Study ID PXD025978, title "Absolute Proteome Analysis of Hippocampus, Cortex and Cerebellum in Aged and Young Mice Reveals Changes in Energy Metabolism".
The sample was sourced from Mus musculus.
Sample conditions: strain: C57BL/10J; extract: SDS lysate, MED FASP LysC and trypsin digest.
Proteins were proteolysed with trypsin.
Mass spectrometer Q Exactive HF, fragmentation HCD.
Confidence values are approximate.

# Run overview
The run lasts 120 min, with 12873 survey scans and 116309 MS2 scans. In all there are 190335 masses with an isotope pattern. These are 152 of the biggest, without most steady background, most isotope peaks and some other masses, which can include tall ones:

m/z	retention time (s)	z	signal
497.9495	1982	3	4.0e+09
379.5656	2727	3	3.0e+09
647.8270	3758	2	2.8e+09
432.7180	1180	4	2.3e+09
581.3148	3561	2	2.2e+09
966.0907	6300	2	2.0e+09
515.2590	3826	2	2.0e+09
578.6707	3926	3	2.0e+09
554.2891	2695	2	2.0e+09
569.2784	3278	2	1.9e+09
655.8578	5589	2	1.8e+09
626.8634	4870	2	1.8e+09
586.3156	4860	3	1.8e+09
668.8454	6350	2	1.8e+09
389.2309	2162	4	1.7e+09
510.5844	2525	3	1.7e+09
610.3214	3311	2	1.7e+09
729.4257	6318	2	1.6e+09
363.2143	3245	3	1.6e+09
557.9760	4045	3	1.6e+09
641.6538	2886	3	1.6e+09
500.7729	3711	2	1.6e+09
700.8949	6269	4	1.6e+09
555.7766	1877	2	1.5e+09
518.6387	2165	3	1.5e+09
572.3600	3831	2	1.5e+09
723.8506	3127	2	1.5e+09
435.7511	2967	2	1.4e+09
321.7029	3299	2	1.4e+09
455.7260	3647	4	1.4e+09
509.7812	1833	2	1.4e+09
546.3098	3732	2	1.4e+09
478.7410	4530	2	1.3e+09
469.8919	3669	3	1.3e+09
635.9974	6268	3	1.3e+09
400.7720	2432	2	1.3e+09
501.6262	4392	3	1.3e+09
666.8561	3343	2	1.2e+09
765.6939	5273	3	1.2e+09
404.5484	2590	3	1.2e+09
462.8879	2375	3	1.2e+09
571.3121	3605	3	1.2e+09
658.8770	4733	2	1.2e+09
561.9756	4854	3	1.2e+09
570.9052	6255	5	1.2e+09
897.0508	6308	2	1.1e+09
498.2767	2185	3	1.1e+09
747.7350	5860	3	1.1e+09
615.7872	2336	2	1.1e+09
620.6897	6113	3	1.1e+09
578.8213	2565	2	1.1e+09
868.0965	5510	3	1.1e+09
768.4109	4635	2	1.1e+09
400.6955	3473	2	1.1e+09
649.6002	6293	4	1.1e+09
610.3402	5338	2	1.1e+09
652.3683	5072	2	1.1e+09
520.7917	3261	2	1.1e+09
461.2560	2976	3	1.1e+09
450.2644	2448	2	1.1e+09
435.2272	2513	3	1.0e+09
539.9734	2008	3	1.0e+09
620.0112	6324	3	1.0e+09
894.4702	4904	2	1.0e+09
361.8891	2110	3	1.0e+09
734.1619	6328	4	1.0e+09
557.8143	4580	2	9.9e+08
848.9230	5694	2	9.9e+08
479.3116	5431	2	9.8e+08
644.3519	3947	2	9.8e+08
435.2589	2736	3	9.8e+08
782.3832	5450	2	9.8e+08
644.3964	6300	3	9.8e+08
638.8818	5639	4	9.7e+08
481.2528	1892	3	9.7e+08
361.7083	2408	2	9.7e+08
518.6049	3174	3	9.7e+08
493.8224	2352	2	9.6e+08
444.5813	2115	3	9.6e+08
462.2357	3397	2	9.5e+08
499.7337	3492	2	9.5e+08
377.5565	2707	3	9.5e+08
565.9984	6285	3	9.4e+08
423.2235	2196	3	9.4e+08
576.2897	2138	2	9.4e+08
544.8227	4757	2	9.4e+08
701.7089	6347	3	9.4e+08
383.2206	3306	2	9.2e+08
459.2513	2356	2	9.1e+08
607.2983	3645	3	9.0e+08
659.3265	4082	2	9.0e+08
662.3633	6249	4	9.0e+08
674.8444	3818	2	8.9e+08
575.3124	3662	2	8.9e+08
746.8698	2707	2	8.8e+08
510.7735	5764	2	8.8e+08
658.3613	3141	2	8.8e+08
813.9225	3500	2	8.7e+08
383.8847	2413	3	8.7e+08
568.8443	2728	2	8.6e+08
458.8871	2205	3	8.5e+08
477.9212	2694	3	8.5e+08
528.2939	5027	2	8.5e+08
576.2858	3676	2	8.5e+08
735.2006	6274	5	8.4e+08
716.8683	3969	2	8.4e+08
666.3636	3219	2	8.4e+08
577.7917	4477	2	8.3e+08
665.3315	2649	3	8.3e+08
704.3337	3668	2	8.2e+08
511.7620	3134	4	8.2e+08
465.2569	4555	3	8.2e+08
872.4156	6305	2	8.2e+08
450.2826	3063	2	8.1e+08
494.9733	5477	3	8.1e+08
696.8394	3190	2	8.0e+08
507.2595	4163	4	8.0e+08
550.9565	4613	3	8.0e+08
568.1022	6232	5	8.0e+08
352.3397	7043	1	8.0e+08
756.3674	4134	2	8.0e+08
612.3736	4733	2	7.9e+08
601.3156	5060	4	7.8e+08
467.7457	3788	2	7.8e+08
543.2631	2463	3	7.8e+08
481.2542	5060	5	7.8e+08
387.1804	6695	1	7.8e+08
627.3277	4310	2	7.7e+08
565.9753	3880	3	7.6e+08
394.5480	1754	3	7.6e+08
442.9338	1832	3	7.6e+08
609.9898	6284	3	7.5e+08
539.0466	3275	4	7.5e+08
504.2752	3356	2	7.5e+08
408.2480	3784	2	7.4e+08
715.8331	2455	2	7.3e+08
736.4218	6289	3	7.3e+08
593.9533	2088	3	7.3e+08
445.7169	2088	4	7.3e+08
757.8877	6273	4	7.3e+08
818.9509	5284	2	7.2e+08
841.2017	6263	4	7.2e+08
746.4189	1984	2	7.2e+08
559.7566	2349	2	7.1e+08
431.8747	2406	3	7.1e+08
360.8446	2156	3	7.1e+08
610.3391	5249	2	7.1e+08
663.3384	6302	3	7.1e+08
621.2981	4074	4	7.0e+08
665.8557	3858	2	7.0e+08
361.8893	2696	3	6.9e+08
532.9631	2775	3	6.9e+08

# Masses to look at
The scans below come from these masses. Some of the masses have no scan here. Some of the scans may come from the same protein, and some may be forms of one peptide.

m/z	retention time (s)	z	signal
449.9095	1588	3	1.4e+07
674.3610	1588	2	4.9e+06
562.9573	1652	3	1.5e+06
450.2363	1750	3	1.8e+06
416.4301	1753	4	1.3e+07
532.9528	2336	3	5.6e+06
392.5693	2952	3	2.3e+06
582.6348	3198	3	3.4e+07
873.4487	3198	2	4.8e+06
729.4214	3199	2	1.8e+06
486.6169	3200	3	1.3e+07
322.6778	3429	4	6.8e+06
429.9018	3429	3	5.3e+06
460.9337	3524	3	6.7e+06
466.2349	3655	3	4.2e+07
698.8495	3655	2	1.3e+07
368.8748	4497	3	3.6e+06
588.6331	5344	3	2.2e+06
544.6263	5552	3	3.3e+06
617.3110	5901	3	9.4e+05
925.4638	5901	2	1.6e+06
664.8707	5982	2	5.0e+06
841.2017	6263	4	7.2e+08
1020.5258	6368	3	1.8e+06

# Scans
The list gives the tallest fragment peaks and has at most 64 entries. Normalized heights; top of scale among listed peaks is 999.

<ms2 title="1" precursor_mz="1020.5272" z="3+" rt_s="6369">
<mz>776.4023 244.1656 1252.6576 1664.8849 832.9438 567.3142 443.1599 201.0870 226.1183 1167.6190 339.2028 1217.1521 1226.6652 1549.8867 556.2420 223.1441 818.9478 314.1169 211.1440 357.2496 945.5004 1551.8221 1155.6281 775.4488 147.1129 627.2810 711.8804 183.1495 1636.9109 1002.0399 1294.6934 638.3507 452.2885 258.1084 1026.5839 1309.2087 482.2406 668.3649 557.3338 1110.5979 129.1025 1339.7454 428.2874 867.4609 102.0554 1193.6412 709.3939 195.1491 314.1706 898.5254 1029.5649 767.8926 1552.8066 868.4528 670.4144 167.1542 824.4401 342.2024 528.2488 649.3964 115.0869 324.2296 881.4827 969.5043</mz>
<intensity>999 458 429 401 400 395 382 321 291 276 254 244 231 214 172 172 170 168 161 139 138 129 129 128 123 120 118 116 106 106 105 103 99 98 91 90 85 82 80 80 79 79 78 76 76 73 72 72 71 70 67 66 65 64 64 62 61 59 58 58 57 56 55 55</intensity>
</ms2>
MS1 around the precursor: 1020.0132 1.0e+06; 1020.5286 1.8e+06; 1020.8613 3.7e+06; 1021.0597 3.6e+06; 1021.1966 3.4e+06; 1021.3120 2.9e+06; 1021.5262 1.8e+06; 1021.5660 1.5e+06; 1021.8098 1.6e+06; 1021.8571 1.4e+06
Peak identities: imm. E (102.06), y1-18 (129.10), y1 (147.11), b3 (314.12), int AEI (314.17), b4 (443.16), a5 (528.25), b5 (556.24), b6 (627.28), y5 (649.40), y19(2+) (1110.60), y20(2+) (1167.62), y21(2+) (1217.15), y22(2+) (1252.66), y23(2+) (1309.21)
Proposed peptides:
1. [Gln->pyro-Glu]-QMAEIAVNAVLTVADMERRDVDFELIK [0.90]
Protein: T-complex protein 1 subunit epsilon (Cct5, P80316)

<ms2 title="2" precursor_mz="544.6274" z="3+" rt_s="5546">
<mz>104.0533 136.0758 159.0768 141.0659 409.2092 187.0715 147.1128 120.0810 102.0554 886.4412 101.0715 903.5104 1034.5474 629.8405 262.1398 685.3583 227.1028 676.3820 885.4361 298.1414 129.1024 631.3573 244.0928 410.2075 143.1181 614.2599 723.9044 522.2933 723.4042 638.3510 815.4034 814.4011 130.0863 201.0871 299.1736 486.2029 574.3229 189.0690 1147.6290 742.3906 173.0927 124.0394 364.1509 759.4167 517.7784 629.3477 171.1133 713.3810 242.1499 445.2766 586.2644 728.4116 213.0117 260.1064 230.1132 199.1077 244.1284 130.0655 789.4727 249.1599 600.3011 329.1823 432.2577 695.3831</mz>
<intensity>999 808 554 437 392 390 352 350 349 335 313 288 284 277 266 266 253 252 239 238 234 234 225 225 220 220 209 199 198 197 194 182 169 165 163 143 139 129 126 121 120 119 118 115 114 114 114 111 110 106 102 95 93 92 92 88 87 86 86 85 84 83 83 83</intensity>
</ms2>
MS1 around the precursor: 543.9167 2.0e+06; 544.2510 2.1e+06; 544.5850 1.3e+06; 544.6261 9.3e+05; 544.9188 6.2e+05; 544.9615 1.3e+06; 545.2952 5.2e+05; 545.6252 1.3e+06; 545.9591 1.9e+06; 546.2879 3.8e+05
Peak identities: imm. Q (101.07), imm. E (102.06), imm. M (104.05), y1-18 (129.10), y1-17 (130.09), y1 (147.11), a2 (159.08), b2 (187.07), b3 (244.09), int GLQ (299.17), y3 (432.26), y8(2+) (517.78), y9(2+) (574.32), y10-18(2+) (629.35), y10-17(2+) (629.84), y10(2+) (638.35), y5 (676.38), y12(2+) (723.40), y12(2+) iso1 (723.90), y6 (789.47), y7 (903.51), y8 (1034.55), y9 (1147.63)
Proposed peptides:
1. GEGLQLMNLMLREK [0.99]
Protein: Beta-catenin-like protein 1 (Ctnnbl1, Q9CWL8)
Probable co-eluting peptide: MGAPEAGMAEYLFDK, 3+, precursor 543.92. Ions: b2 (189.07), b3 (260.11), y2 (262.14), y3 (409.21), b5 (486.20), y4 (522.29), b7 (614.26), y5 (685.36), y6 (814.40), y7 (885.44)

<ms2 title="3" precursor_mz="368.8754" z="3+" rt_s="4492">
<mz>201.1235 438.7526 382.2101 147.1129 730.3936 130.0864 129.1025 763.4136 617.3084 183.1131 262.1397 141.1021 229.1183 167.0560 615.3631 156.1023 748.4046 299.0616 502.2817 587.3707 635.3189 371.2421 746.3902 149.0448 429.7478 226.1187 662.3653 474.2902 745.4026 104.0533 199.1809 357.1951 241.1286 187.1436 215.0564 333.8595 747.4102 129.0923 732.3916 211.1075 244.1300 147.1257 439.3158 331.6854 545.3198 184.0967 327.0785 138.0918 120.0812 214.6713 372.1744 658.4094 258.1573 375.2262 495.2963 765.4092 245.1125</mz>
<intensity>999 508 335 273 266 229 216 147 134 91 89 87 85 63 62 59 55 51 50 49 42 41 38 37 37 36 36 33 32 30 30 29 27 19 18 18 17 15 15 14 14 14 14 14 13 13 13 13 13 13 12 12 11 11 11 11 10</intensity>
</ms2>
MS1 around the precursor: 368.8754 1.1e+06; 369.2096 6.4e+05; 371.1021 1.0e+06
Peak identities: imm. M (104.05), y1-18 (129.10), y1-17 (130.09), y1 (147.11), a2 (201.12), b2-18 (211.11), b2 (229.12), y2-18 (244.13), y2-17 (245.11), int TR (258.16), y2 (262.14), y5(2+) (331.69), int ITR (371.24), y3 (375.23), y6(2+) (382.21), y7-18(2+) (429.75), y7(2+) (438.75), y8(2+) (495.30), int ITRM (502.28), y5 (662.37), b6 (730.39), y6-18 (745.40), y6-17 (746.39), y6 (763.41)
Proposed peptides:
1. DLITRMLDK [0.99]
Protein: Calcium/calmodulin-dependent protein kinase kinase 2 (Camkk2, Q8C078)

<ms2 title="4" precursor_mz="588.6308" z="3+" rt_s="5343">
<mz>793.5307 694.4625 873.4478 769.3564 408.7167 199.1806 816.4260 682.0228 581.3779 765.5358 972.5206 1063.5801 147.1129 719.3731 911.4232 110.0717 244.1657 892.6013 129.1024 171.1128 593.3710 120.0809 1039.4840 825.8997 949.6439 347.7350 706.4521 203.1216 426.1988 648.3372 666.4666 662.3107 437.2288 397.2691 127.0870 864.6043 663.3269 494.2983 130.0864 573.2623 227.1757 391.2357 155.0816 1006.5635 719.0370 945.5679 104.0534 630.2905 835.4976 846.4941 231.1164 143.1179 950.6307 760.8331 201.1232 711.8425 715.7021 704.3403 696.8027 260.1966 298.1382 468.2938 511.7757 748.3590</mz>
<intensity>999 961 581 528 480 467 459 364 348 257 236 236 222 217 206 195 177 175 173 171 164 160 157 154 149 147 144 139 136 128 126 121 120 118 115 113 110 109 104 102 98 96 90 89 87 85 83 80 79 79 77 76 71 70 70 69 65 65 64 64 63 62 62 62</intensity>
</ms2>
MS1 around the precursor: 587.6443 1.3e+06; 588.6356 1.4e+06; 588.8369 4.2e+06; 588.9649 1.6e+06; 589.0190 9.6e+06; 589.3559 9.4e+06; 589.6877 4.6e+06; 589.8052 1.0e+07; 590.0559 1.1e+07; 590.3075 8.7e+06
Peak identities: no ion series assigned
Proposed peptides: unknown
Seems to contain ions of: RPTILLVVGPAEQFPK, 3+, precursor 589.02. Ions: y1 (147.11), y2 (244.17), y3 (391.24), b4 (468.29), b5 (581.38), y5 (648.34), b6 (694.46), y6 (719.37), b7 (793.53), y7 (816.43), y8 (873.45), b8 (892.60), y9 (972.52)

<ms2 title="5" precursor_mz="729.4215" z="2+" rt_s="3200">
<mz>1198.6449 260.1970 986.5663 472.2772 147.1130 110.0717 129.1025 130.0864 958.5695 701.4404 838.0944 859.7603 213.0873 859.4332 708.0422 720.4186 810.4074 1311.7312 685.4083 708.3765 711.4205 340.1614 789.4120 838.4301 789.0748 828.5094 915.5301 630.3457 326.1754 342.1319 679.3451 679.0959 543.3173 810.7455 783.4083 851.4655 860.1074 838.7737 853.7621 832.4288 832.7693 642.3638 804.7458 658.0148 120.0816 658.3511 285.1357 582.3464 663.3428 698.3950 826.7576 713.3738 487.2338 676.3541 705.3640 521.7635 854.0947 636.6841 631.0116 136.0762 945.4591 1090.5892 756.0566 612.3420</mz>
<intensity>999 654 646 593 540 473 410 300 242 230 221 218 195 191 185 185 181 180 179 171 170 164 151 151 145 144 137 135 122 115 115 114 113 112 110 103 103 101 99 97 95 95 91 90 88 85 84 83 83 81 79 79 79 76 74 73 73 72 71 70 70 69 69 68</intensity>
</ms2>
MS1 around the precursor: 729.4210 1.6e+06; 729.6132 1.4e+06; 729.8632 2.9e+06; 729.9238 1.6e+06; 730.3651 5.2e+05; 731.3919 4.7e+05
Peak identities: y1-18 (129.10), y1-17 (130.09), y1 (147.11), int PD (213.09), y2 (260.20), y4 (472.28), y5 (543.32), y6-18 (612.34), y6 (630.35), b7-18 (711.42), parent-18(2+) (720.42), b9 (915.53), a10 (958.57), b10 (986.57), b12 (1198.64), b13 (1311.73)
Proposed peptides:
1. VSRLATTVSAPDLK [0.90]
Protein: Microtubule-associated protein 4 (Map4, P27546)

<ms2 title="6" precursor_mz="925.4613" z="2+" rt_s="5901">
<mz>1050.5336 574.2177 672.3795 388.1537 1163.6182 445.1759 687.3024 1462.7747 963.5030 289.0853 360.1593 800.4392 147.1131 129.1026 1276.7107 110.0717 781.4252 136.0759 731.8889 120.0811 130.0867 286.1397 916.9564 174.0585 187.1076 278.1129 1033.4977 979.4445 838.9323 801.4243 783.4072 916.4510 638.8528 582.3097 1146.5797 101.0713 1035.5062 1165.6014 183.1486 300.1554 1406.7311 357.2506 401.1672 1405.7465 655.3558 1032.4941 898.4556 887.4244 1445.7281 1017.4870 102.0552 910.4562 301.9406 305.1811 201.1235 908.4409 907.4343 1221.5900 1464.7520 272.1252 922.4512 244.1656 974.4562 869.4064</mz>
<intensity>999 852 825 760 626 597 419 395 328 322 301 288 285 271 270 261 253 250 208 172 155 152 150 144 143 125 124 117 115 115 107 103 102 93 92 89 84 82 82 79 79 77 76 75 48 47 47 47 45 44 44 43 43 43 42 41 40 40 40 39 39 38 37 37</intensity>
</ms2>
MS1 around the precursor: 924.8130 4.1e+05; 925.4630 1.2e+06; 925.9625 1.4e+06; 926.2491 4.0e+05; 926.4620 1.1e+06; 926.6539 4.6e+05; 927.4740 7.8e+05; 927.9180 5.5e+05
Peak identities: imm. Q (101.07), imm. E (102.06), y1-18 (129.10), y1-17 (130.09), imm. Y (136.08), y1 (147.11), b1 (174.06), int LS (201.12), int DVG (272.13), int VGE (286.14), b2 (289.09), int GEL (300.16), y3 (305.18), a3 (360.16), b3 (388.15), int DVGE (401.17), b4 (445.18), b5 (574.22), y10(2+) (582.31), y11(2+) (638.85), y6-17 (655.36), y6 (672.38), b6 (687.30), y13(2+) (731.89), y14(2+) (781.43), y7-17 (783.41), y7 (800.44), y15(2+) (838.93), b8-18 (869.41), b8 (887.42), parent-18(2+) (916.45), parent-18(2+) iso1 (916.96), y8 (963.50), y9-17 (1033.50), y9 (1050.53), y10 (1163.62), y11 (1276.71), y12 (1405.75), y13-17 (1445.73), y13 (1462.77)
Proposed peptides:
1. [Acetyl]-MDVGELLSYQPNRGTK [0.99]
Protein: Beta-catenin-like protein 1 (Ctnnbl1, Q9CWL8)

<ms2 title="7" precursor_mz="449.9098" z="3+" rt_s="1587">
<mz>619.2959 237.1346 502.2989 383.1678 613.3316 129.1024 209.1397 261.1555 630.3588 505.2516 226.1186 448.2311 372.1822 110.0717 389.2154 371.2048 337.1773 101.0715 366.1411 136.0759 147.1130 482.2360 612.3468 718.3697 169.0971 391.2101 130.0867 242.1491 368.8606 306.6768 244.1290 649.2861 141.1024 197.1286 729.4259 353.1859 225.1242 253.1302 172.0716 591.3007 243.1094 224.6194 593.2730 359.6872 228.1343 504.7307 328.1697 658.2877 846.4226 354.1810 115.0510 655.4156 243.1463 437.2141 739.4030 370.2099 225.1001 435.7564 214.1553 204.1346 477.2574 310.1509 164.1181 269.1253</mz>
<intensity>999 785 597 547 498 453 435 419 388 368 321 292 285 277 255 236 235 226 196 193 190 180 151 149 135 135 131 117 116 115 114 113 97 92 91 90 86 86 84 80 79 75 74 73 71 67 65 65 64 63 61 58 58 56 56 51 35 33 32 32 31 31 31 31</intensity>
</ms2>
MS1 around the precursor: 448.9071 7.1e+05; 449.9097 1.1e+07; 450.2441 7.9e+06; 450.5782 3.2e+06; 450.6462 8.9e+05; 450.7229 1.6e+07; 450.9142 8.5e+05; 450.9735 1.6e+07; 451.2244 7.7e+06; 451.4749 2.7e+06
Peak identities: imm. Q (101.07), imm. H (110.07), int GG (115.05), y1-18 (129.10), y1-17 (130.09), y1 (147.11), int GN (172.07), int VP (197.13), a2 (209.14), int QI-28 (214.16), b5(2+) (224.62), int VQ (228.13), b2 (237.13), int QI (242.15), int QN (243.11), y2-18 (243.15), y2-17 (244.13), b6(2+) (253.13), y2 (261.16), int PGGG (269.13), b7(2+) (310.15), b8(2+) (359.69), int QIQ (370.21), y3-18 (371.20), int PGGGN (383.17), y3 (389.22), b4 (391.21), b5 (448.23), a6 (477.26), int PGGGNV (482.24), y4 (502.30), b6 (505.25), a7 (591.30), y5-17 (613.33), b7 (619.30), y5 (630.36), b8 (718.37), y6 (729.43), b9 (846.42)
Proposed peptides:
1. HVPGGGNVQIQNK [0.99]
Protein: Microtubule-associated protein 4 (Map4, P27546)

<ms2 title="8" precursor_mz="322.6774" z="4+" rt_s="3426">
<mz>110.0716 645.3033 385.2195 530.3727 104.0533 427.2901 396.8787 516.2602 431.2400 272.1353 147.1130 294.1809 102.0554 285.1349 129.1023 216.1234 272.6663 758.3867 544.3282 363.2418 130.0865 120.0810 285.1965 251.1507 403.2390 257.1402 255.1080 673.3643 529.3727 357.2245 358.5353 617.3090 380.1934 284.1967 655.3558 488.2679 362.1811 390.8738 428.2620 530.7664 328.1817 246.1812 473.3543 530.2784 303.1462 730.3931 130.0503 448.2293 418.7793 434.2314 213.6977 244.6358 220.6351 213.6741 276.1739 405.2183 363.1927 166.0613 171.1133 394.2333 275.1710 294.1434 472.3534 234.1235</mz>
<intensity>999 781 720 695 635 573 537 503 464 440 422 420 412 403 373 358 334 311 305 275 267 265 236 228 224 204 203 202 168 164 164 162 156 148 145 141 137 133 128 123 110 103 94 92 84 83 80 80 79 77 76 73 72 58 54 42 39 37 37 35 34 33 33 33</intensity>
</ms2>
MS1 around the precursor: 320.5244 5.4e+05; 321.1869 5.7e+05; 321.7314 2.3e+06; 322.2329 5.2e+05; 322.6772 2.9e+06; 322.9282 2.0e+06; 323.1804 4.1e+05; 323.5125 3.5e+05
Peak identities: imm. E (102.06), imm. M (104.05), imm. H (110.07), imm. F (120.08), y1-18 (129.10), y1-17 (130.09), y1 (147.11), y3(2+) (216.12), y4(2+) (272.67), y2 (294.18), y5-18(2+) (328.18), y8(3+) (358.54), int ELH-18 (362.18), int ELH (380.19), int DRL (385.22), y9(3+) (396.88), y3 (431.24), int DRLM (516.26), int RLME (530.28), y4 (544.33), y5-18 (655.36), y5 (673.36)
Proposed peptides:
1. VDRLMELHFK [0.99]
Protein: Beta-catenin-like protein 1 (Ctnnbl1, Q9CWL8)

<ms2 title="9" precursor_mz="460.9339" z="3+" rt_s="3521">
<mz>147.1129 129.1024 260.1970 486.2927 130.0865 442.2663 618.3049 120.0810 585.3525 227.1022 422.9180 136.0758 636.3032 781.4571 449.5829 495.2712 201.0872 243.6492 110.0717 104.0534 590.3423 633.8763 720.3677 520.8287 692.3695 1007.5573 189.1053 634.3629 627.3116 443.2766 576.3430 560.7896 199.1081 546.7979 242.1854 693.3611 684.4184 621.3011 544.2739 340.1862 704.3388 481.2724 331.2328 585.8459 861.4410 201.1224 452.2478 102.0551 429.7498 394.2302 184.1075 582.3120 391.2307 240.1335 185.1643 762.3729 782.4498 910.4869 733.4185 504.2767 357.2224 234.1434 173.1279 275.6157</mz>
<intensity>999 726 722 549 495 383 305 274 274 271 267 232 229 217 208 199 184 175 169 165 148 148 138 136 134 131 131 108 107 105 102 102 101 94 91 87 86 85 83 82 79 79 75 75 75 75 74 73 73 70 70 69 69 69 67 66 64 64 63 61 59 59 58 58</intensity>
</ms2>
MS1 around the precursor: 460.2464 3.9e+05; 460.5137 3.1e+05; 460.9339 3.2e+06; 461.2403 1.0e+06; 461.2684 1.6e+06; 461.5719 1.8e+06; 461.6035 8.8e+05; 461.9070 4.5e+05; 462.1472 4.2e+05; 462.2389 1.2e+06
Peak identities: imm. E (102.06), y1-18 (129.10), y1-17 (130.09), y1 (147.11), a2 (184.11), y2-18 (242.19), y4(2+) (243.65), y2 (260.20), b6-18(2+) (340.19), int SRI (357.22), y11(3+) (422.92), y4 (486.29), y9(2+) (520.83), y10-18(2+) (576.34), y5 (585.35), y11(2+) (633.88), y6 (684.42)
Proposed peptides:
1. NPESRIVVPEIK [0.99]
Protein: Calcium/calmodulin-dependent protein kinase kinase 2 (Camkk2, Q8C078)

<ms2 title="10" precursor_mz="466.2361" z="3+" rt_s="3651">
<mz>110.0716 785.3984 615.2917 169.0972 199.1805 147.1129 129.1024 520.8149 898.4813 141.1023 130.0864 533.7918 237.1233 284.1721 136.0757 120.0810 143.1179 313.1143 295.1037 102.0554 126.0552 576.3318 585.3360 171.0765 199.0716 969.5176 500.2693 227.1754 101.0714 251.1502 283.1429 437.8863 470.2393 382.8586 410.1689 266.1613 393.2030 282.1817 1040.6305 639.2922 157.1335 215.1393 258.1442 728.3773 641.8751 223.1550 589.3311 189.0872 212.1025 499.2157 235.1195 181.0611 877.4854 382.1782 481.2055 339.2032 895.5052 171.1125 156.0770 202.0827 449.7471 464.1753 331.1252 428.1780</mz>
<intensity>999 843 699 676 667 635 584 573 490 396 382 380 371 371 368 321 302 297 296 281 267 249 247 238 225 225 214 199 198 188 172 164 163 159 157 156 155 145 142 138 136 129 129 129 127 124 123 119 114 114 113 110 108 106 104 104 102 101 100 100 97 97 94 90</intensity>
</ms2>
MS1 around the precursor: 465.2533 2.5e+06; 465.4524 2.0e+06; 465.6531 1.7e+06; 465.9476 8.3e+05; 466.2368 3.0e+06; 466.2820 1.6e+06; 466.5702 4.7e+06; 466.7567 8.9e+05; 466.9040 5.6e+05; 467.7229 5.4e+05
Peak identities: a1 (102.06), imm. H (110.07), y1-18 (129.10), y1-17 (130.09), int PA-28 (141.10), int LG-28 (143.12), y1 (147.11), int PA (169.10), int LG (171.11), a2 (189.09), b2-18 (199.07), int SN (202.08), int NP (212.10), int LH-28 (223.16), int LH (251.15), y2-18 (266.16), int PAL (282.18), int NPA (283.14), y2 (284.17), b3-18 (313.11), b3 (331.13), int PALG (339.20), y7(2+) (393.20), b4-18 (410.17), b4 (428.18), y8(2+) (449.75), b5-18 (481.21), b5 (499.22), y4 (500.27), y10(2+) (533.79), y5 (615.29), y6 (728.38), y7 (785.40), y8 (898.48), y9 (969.52)
Proposed peptides:
1. ESNPALGIDCLHK [0.99]
Protein: T-complex protein 1 subunit epsilon (Cct5, P80316)

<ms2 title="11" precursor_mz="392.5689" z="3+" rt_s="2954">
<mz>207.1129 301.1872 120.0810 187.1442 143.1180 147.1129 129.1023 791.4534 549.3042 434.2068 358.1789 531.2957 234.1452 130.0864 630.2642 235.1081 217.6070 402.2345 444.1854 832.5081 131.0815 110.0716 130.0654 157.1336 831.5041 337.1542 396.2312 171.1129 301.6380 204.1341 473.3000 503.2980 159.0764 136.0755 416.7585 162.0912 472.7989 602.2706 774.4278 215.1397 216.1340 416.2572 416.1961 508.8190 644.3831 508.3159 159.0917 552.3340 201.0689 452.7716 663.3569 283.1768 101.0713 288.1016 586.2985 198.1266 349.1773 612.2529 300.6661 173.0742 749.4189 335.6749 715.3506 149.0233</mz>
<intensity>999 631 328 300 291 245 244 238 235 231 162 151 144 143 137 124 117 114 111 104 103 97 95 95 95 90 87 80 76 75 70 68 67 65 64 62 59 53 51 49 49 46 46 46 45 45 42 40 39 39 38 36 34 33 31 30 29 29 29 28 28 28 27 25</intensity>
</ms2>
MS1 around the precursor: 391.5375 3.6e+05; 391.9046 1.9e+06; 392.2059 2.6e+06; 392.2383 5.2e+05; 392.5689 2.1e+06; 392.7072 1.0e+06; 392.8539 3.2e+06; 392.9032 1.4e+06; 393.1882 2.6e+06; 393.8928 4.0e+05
Peak identities: imm. F (120.08), y1-18 (129.10), y1-17 (130.09), y2(2+) (131.08), a2 (143.12), y1 (147.11), b2 (171.11), y7(2+) (396.23), y8(2+) (452.77), y9(2+) (503.30), y5 (531.30), y6 (644.38), y7-17 (774.43), y7 (791.45)
Proposed peptides:
1. AVTIFIRGGNK [0.99]
Protein: T-complex protein 1 subunit epsilon (Cct5, P80316)
Probable co-eluting peptide: DGDRWIPCSK, 3+, precursor 392.85. Ions: y2 (234.15), y3 (337.15), y4 (434.21), b4 (444.19), b5 (630.26)

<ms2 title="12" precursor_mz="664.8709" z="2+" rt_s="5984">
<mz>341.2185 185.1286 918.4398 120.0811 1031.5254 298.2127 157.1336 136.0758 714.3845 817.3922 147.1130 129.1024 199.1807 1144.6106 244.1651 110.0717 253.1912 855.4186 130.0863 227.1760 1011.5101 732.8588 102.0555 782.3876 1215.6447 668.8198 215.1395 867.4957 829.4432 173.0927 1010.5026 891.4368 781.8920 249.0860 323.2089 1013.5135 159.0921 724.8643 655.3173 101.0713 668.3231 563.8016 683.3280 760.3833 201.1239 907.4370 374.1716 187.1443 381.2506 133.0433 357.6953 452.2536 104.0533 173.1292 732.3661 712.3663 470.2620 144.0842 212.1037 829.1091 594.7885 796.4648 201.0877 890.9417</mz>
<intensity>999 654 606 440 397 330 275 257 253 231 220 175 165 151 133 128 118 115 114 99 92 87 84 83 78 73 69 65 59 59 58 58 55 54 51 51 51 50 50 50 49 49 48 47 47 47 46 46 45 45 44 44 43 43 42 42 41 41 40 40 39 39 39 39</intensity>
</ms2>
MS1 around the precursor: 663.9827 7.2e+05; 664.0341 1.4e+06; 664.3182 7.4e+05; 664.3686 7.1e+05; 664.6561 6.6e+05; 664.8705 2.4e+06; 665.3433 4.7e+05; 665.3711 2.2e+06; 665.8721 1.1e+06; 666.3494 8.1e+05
Peak identities: imm. E (102.06), imm. F (120.08), y1-18 (129.10), y1-17 (130.09), y1 (147.11), a2 (157.13), b2 (185.13), int LT-28 (187.14), int IL-28 (199.18), int LT (215.14), int IL (227.18), y2 (244.17), b3 (298.21), y3-18 (323.21), y3 (341.22), y6(2+) (357.70), int PFE (374.17), y4-18 (452.25), y4 (470.26), y10-18(2+) (563.80), y6 (714.38), y7 (817.39), y8 (918.44), y9-18 (1013.51), y9 (1031.53), y10 (1144.61), y11 (1215.64)
Proposed peptides:
1. IAILTCPFEPPK [0.99]
Protein: T-complex protein 1 subunit epsilon (Cct5, P80316)

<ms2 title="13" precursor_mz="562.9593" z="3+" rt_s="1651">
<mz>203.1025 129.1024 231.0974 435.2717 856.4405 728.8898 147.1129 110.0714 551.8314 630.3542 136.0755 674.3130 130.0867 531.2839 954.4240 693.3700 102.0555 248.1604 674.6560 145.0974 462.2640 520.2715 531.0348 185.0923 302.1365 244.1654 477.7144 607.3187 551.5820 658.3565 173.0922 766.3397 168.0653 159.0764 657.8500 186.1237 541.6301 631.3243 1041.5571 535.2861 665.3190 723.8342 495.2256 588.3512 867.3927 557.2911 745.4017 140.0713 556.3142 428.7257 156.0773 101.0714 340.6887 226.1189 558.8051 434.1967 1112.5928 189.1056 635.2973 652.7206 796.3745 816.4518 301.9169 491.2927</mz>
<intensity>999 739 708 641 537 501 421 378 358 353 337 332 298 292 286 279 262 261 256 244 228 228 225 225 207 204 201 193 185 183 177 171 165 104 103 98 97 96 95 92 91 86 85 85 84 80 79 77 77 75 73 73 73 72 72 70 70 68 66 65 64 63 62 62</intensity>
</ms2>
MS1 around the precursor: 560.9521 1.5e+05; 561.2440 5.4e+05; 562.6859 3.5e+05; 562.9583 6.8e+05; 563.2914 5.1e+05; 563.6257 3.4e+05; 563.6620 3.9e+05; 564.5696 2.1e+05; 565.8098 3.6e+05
Peak identities: imm. E (102.06), y1-18 (129.10), y1-17 (130.09), y1 (147.11), a2 (203.10), b2 (231.10), y2 (248.16), b3 (302.14), y8(2+) (428.73), parent-17(3+) (557.29), y12(2+) (607.32), y6 (630.35), b13(2+) (635.30), y13(2+) (657.85), y14(2+) (693.37), y15(2+) (728.89), y8 (856.44), y10 (1041.56), y11 (1112.59)
Proposed peptides:
1. TEAATTAGKPEPN[Deamidated]AVTK [0.95]
Protein: Microtubule-associated protein 4 (Map4, P27546)

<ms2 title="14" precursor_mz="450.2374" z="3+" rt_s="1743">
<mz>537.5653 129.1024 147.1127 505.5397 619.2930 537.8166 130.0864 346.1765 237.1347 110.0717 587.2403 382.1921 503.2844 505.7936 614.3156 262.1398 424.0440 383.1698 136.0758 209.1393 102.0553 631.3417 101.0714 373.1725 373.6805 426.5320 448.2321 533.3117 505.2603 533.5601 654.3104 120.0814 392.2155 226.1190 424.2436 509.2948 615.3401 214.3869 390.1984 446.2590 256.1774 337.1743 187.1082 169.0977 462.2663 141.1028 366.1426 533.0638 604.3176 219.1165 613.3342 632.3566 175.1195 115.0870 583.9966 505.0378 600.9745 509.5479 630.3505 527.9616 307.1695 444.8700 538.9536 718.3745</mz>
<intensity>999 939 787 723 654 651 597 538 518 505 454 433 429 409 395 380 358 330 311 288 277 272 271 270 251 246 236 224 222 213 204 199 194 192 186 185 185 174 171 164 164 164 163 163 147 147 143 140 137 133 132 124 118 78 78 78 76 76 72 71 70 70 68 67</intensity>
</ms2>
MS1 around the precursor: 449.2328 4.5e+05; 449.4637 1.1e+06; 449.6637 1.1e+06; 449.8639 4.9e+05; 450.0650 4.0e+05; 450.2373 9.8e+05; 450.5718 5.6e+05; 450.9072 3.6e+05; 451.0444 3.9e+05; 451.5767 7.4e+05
Compared with scan 7, the neutral mass is about 0.98 Da heavier. Shared peaks include scan 7's b2, b5, b6, b7, b8 and y1. Shifted by that mass: scan 7's y2 to 262.14, y3 to 390.20, y4 to 503.28, y5 to 631.34.
Peak identities: imm. Q (101.07), imm. H (110.07), y1-18 (129.10), y1-17 (130.09), y1 (147.11), a2 (209.14), b2 (237.13), y2 (262.14), y3-17 (373.17), int PGGGN (383.17), y3 (390.20), b5 (448.23), y4 (503.28), b6 (505.26), y5-17 (614.32), b7 (619.29), y5 (631.34), b8 (718.37)
Proposed peptides:
1. HVPGGGNVQIQN[Deamidated]K [0.99]
Protein: Microtubule-associated protein 4 (Map4, P27546)

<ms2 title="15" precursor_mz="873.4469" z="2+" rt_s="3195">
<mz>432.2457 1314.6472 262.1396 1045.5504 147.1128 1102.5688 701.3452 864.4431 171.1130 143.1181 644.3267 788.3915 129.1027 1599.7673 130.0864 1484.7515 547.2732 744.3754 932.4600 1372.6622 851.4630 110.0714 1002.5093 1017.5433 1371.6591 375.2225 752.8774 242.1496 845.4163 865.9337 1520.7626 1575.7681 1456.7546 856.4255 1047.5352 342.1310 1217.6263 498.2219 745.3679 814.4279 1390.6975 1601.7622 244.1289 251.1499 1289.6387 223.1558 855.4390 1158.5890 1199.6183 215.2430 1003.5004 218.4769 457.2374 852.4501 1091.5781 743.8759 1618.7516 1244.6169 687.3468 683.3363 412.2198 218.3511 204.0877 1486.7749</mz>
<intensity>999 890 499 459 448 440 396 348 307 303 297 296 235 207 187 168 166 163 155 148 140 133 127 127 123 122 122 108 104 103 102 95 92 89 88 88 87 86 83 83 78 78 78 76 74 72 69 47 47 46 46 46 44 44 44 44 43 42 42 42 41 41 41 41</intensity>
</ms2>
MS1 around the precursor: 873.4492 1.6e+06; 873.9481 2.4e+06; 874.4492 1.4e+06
Peak identities: y1-18 (129.10), y1-17 (130.09), a2 (143.12), y1 (147.11), b2 (171.11), b3 (242.15), y2-18 (244.13), y2 (262.14), y3 (375.22), y4 (432.25), b5 (457.24), int PN[Deamidated]GLD (498.22), y5 (547.27), y6 (644.33), y7-18 (683.34), y13-17(2+) (687.35), y7 (701.35), y14-18(2+) (743.88), b7 (744.38), y14(2+) (752.88), y15(2+) (788.39), y8 (814.43), b8 (845.42), parent-18(2+) (864.44), b9 (932.46), y10 (1002.51), a10 (1017.54), b10 (1045.55), b11 (1102.57), b12 (1199.62), y12 (1289.64), b13 (1314.65), b14 (1371.66), b14 iso1 (1372.66), y13 (1390.70), a15 (1456.75), b15 (1484.75), y15 (1575.77), b16 (1599.77)
Proposed peptides:
1. AVANTMRTSLGPN[Deamidated]GLDK [0.99]
Protein: T-complex protein 1 subunit epsilon (Cct5, P80316)

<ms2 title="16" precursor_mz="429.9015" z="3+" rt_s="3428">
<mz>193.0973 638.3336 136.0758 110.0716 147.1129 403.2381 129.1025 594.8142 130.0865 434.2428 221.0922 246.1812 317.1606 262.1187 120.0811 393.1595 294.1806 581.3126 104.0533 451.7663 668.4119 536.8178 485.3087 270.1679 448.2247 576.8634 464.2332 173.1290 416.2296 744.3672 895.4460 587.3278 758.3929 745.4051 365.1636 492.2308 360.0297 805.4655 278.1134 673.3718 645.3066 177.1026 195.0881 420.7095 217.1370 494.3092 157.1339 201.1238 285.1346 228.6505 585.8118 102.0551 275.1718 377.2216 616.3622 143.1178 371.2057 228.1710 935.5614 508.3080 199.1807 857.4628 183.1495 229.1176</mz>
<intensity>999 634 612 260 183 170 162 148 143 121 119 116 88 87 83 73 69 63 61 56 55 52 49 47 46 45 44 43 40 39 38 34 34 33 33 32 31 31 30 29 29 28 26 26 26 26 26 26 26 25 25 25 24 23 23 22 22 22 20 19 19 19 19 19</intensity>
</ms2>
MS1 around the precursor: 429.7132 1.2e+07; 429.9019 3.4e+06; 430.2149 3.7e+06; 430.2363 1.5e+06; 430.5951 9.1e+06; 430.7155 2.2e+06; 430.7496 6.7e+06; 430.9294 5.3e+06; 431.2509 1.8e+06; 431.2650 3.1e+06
Same neutral mass as scan 8, at another charge and at about the same time. Recurring here: that scan's y1, y2 and y5.
Peak identities: imm. E (102.06), imm. M (104.05), imm. H (110.07), imm. F (120.08), y1-18 (129.10), y1-17 (130.09), y1 (147.11), b3-18(2+) (177.10), y2 (294.18), b3 (371.21), b7-17(2+) (420.71), y9-18(2+) (585.81), y9(2+) (594.81), y5 (673.37), b6 (744.37), b7 (857.46)
Proposed peptides:
1. VDRLMELHFK [0.99]
Protein: Beta-catenin-like protein 1 (Ctnnbl1, Q9CWL8)
Probable co-eluting peptide: GYGFGMVK, 2+, precursor 429.71. Ions: b2 (221.09), y2 (246.18), b3 (278.11), y3 (377.22), y4 (434.24), y5 (581.31), y6 (638.33)

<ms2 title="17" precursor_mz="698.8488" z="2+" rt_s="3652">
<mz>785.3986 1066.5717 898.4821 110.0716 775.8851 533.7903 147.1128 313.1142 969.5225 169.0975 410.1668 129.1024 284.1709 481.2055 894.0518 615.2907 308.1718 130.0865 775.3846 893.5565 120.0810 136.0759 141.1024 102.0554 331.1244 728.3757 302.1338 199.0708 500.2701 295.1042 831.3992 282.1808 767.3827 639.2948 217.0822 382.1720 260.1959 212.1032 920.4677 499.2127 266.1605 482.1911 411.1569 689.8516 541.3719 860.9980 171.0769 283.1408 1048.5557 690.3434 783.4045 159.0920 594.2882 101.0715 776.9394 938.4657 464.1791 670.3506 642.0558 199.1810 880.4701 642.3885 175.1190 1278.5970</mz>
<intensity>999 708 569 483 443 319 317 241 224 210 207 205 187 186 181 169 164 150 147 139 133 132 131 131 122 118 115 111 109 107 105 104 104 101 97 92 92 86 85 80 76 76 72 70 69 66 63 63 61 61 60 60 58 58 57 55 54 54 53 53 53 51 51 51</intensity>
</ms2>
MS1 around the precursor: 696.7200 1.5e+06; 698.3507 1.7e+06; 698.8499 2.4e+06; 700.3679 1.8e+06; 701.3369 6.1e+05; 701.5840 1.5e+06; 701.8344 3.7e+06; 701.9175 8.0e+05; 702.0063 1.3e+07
The same neutral mass as scan 10, at another charge and at about the same time. Recurring here: that scan's y2, y4, y5, y6, y7, y8, y9 and y10(2+).
Peak identities: a1 (102.06), imm. H (110.07), y1-18 (129.10), y1-17 (130.09), int PA-28 (141.10), y1 (147.11), int PA (169.10), b2-18 (199.07), int NP (212.10), b2 (217.08), y2-18 (266.16), int PAL (282.18), int NPA (283.14), y2 (284.17), b3-18 (313.11), b3 (331.12), b4-18 (410.17), b5-18 (481.21), b5-17 (482.19), b5 (499.21), y4 (500.27), y10(2+) (533.79), b6-18 (594.29), y5 (615.29), y6 (728.38), y7-18 (767.38), y7 (785.40), y8-18 (880.47), y8 (898.48), y9 (969.52), y10-18 (1048.56), y10 (1066.57)
Proposed peptides:
1. ESNPALGIDCLHK [0.99]
Protein: T-complex protein 1 subunit epsilon (Cct5, P80316)

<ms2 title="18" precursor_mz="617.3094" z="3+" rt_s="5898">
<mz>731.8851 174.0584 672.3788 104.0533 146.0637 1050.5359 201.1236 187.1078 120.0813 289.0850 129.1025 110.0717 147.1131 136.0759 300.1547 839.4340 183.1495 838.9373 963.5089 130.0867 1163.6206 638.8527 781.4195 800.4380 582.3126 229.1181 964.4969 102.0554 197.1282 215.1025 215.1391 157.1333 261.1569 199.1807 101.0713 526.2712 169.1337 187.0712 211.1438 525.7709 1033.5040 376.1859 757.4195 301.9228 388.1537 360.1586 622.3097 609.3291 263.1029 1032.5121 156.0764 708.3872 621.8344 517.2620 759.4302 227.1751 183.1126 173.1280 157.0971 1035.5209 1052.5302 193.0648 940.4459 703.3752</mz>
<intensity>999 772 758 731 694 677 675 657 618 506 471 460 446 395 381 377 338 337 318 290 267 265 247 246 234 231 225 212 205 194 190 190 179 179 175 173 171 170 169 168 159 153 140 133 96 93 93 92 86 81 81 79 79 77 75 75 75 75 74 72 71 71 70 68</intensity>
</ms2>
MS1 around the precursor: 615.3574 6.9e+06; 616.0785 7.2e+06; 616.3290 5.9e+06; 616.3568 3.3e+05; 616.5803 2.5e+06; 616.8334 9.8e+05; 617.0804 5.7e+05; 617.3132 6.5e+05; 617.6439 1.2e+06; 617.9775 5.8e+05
The same neutral mass as scan 6, in a different charge state and at about the same time. Shared peaks include that scan's y8, y9, y10, y10(2+), y11(2+), y13(2+), y14(2+) and y15(2+).
Peak identities: imm. Q (101.07), imm. E (102.06), imm. M (104.05), y1-18 (129.10), y1-17 (130.09), imm. Y (136.08), a1 (146.06), y1 (147.11), int VG (157.10), int LS-28 (173.13), b1 (174.06), int LS-18 (183.11), int GE (187.07), int DV-28 (187.11), int LL-28 (199.18), int LS (201.12), int DV (215.10), int LL (227.18), b2 (289.09), int GEL (300.15), a3 (360.16), b3 (388.15), y9-17(2+) (517.26), y9(2+) (525.77), int PNRGT (526.27), y10(2+) (582.31), y11(2+) (638.85), y6 (672.38), y12(2+) (703.38), y13(2+) (731.89), y14(2+) (781.42), y7 (800.44), y15(2+) (838.94), y15(2+) iso1 (839.43), y8 (963.51), y9-17 (1033.50), y9 (1050.54), y10 (1163.62)
Proposed peptides:
1. [Acetyl]-MDVGELLSYQPNRGTK [0.99]
Protein: Beta-catenin-like protein 1 (Ctnnbl1, Q9CWL8)

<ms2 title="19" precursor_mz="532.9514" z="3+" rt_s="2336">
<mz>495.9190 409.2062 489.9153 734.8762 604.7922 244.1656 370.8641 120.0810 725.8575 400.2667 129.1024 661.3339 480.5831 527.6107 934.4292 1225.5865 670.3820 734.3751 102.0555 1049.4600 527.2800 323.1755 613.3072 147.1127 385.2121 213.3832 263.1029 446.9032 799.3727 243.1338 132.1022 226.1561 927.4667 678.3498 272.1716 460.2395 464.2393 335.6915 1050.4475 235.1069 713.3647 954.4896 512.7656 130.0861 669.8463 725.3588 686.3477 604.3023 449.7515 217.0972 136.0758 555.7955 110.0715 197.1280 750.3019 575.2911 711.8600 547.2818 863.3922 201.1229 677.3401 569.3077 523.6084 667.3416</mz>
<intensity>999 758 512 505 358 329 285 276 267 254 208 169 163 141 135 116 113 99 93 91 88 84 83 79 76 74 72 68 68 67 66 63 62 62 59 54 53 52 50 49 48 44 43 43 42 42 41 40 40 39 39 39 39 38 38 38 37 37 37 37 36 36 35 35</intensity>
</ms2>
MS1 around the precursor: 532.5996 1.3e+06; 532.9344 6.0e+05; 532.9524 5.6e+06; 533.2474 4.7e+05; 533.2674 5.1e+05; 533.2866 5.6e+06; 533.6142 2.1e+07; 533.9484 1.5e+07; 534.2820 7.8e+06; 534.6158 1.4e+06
Peak identities: imm. E (102.06), y1-18 (129.10), y1-17 (130.09), y1 (147.11), b2 (226.16), y2 (244.17), y6(2+) (335.69), y4 (460.24), b7(2+) (464.24), b8(2+) (512.77), parent-17(3+) (527.28), parent-17(3+) iso1 (527.61), b9(2+) (569.31), b10-17(2+) (604.30), y6 (670.38), b11(2+) (677.34), y11(2+) (686.35), y12(2+) (734.88), int PTREWE (799.37), b7 (927.47)
Proposed peptides:
1. KPTREWEPLSEPK [0.99]
Protein: Calcium/calmodulin-dependent protein kinase kinase 2 (Camkk2, Q8C078)

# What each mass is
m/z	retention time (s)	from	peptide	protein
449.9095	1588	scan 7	HVPGGGNVQIQNK	Map4
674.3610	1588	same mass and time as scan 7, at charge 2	HVPGGGNVQIQNK	Map4
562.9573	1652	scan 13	TEAATTAGKPEPN[Deamidated]AVTK	Map4
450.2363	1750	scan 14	HVPGGGNVQIQN[Deamidated]K	Map4
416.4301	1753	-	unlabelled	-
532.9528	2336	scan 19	KPTREWEPLSEPK	Camkk2
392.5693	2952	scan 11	AVTIFIRGGNK	Cct5
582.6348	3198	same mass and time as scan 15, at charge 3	AVANTMRTSLGPN[Deamidated]GLDK	Cct5
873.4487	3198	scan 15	AVANTMRTSLGPN[Deamidated]GLDK	Cct5
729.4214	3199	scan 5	VSRLATTVSAPDLK	Map4
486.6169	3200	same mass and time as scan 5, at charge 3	VSRLATTVSAPDLK	Map4
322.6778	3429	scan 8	VDRLMELHFK	Ctnnbl1
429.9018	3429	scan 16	VDRLMELHFK	Ctnnbl1
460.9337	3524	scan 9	NPESRIVVPEIK	Camkk2
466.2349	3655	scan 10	ESNPALGIDCLHK	Cct5
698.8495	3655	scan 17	ESNPALGIDCLHK	Cct5
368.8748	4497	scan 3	DLITRMLDK	Camkk2
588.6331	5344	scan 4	unlabelled	-
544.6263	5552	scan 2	GEGLQLMNLMLREK	Ctnnbl1
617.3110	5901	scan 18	[Acetyl]-MDVGELLSYQPNRGTK	Ctnnbl1
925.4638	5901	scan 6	[Acetyl]-MDVGELLSYQPNRGTK	Ctnnbl1
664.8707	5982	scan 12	IAILTCPFEPPK	Cct5
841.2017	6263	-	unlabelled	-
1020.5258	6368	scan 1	[Gln->pyro-Glu]-QMAEIAVNAVLTVADMERRDVDFELIK	Cct5

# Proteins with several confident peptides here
- Scans 1, 10, 11, 12, 15 and 17: 5 peptides of T-complex protein 1 subunit epsilon (Cct5, P80316). These scans cover residues 43-59, 184-210, 248-259, 382-392 and 484-496 of its 541 residues.
- Scans 2, 6, 8, 16 and 18: 3 peptides of Beta-catenin-like protein 1 (Ctnnbl1, Q9CWL8). These scans cover residues 1-16, 333-346 and 438-447 of its 563 residues.
- Scans 3, 9 and 19: 3 peptides of Calcium/calmodulin-dependent protein kinase kinase 2 (Camkk2, Q8C078). These scans cover residues 421-441 and 520-532 of its 588 residues.
- Scans 5, 7, 13 and 14: 3 peptides of Microtubule-associated protein 4 (Map4, P27546). These scans cover residues 893-906, 933-949 and 989-1001 of its 1125 residues.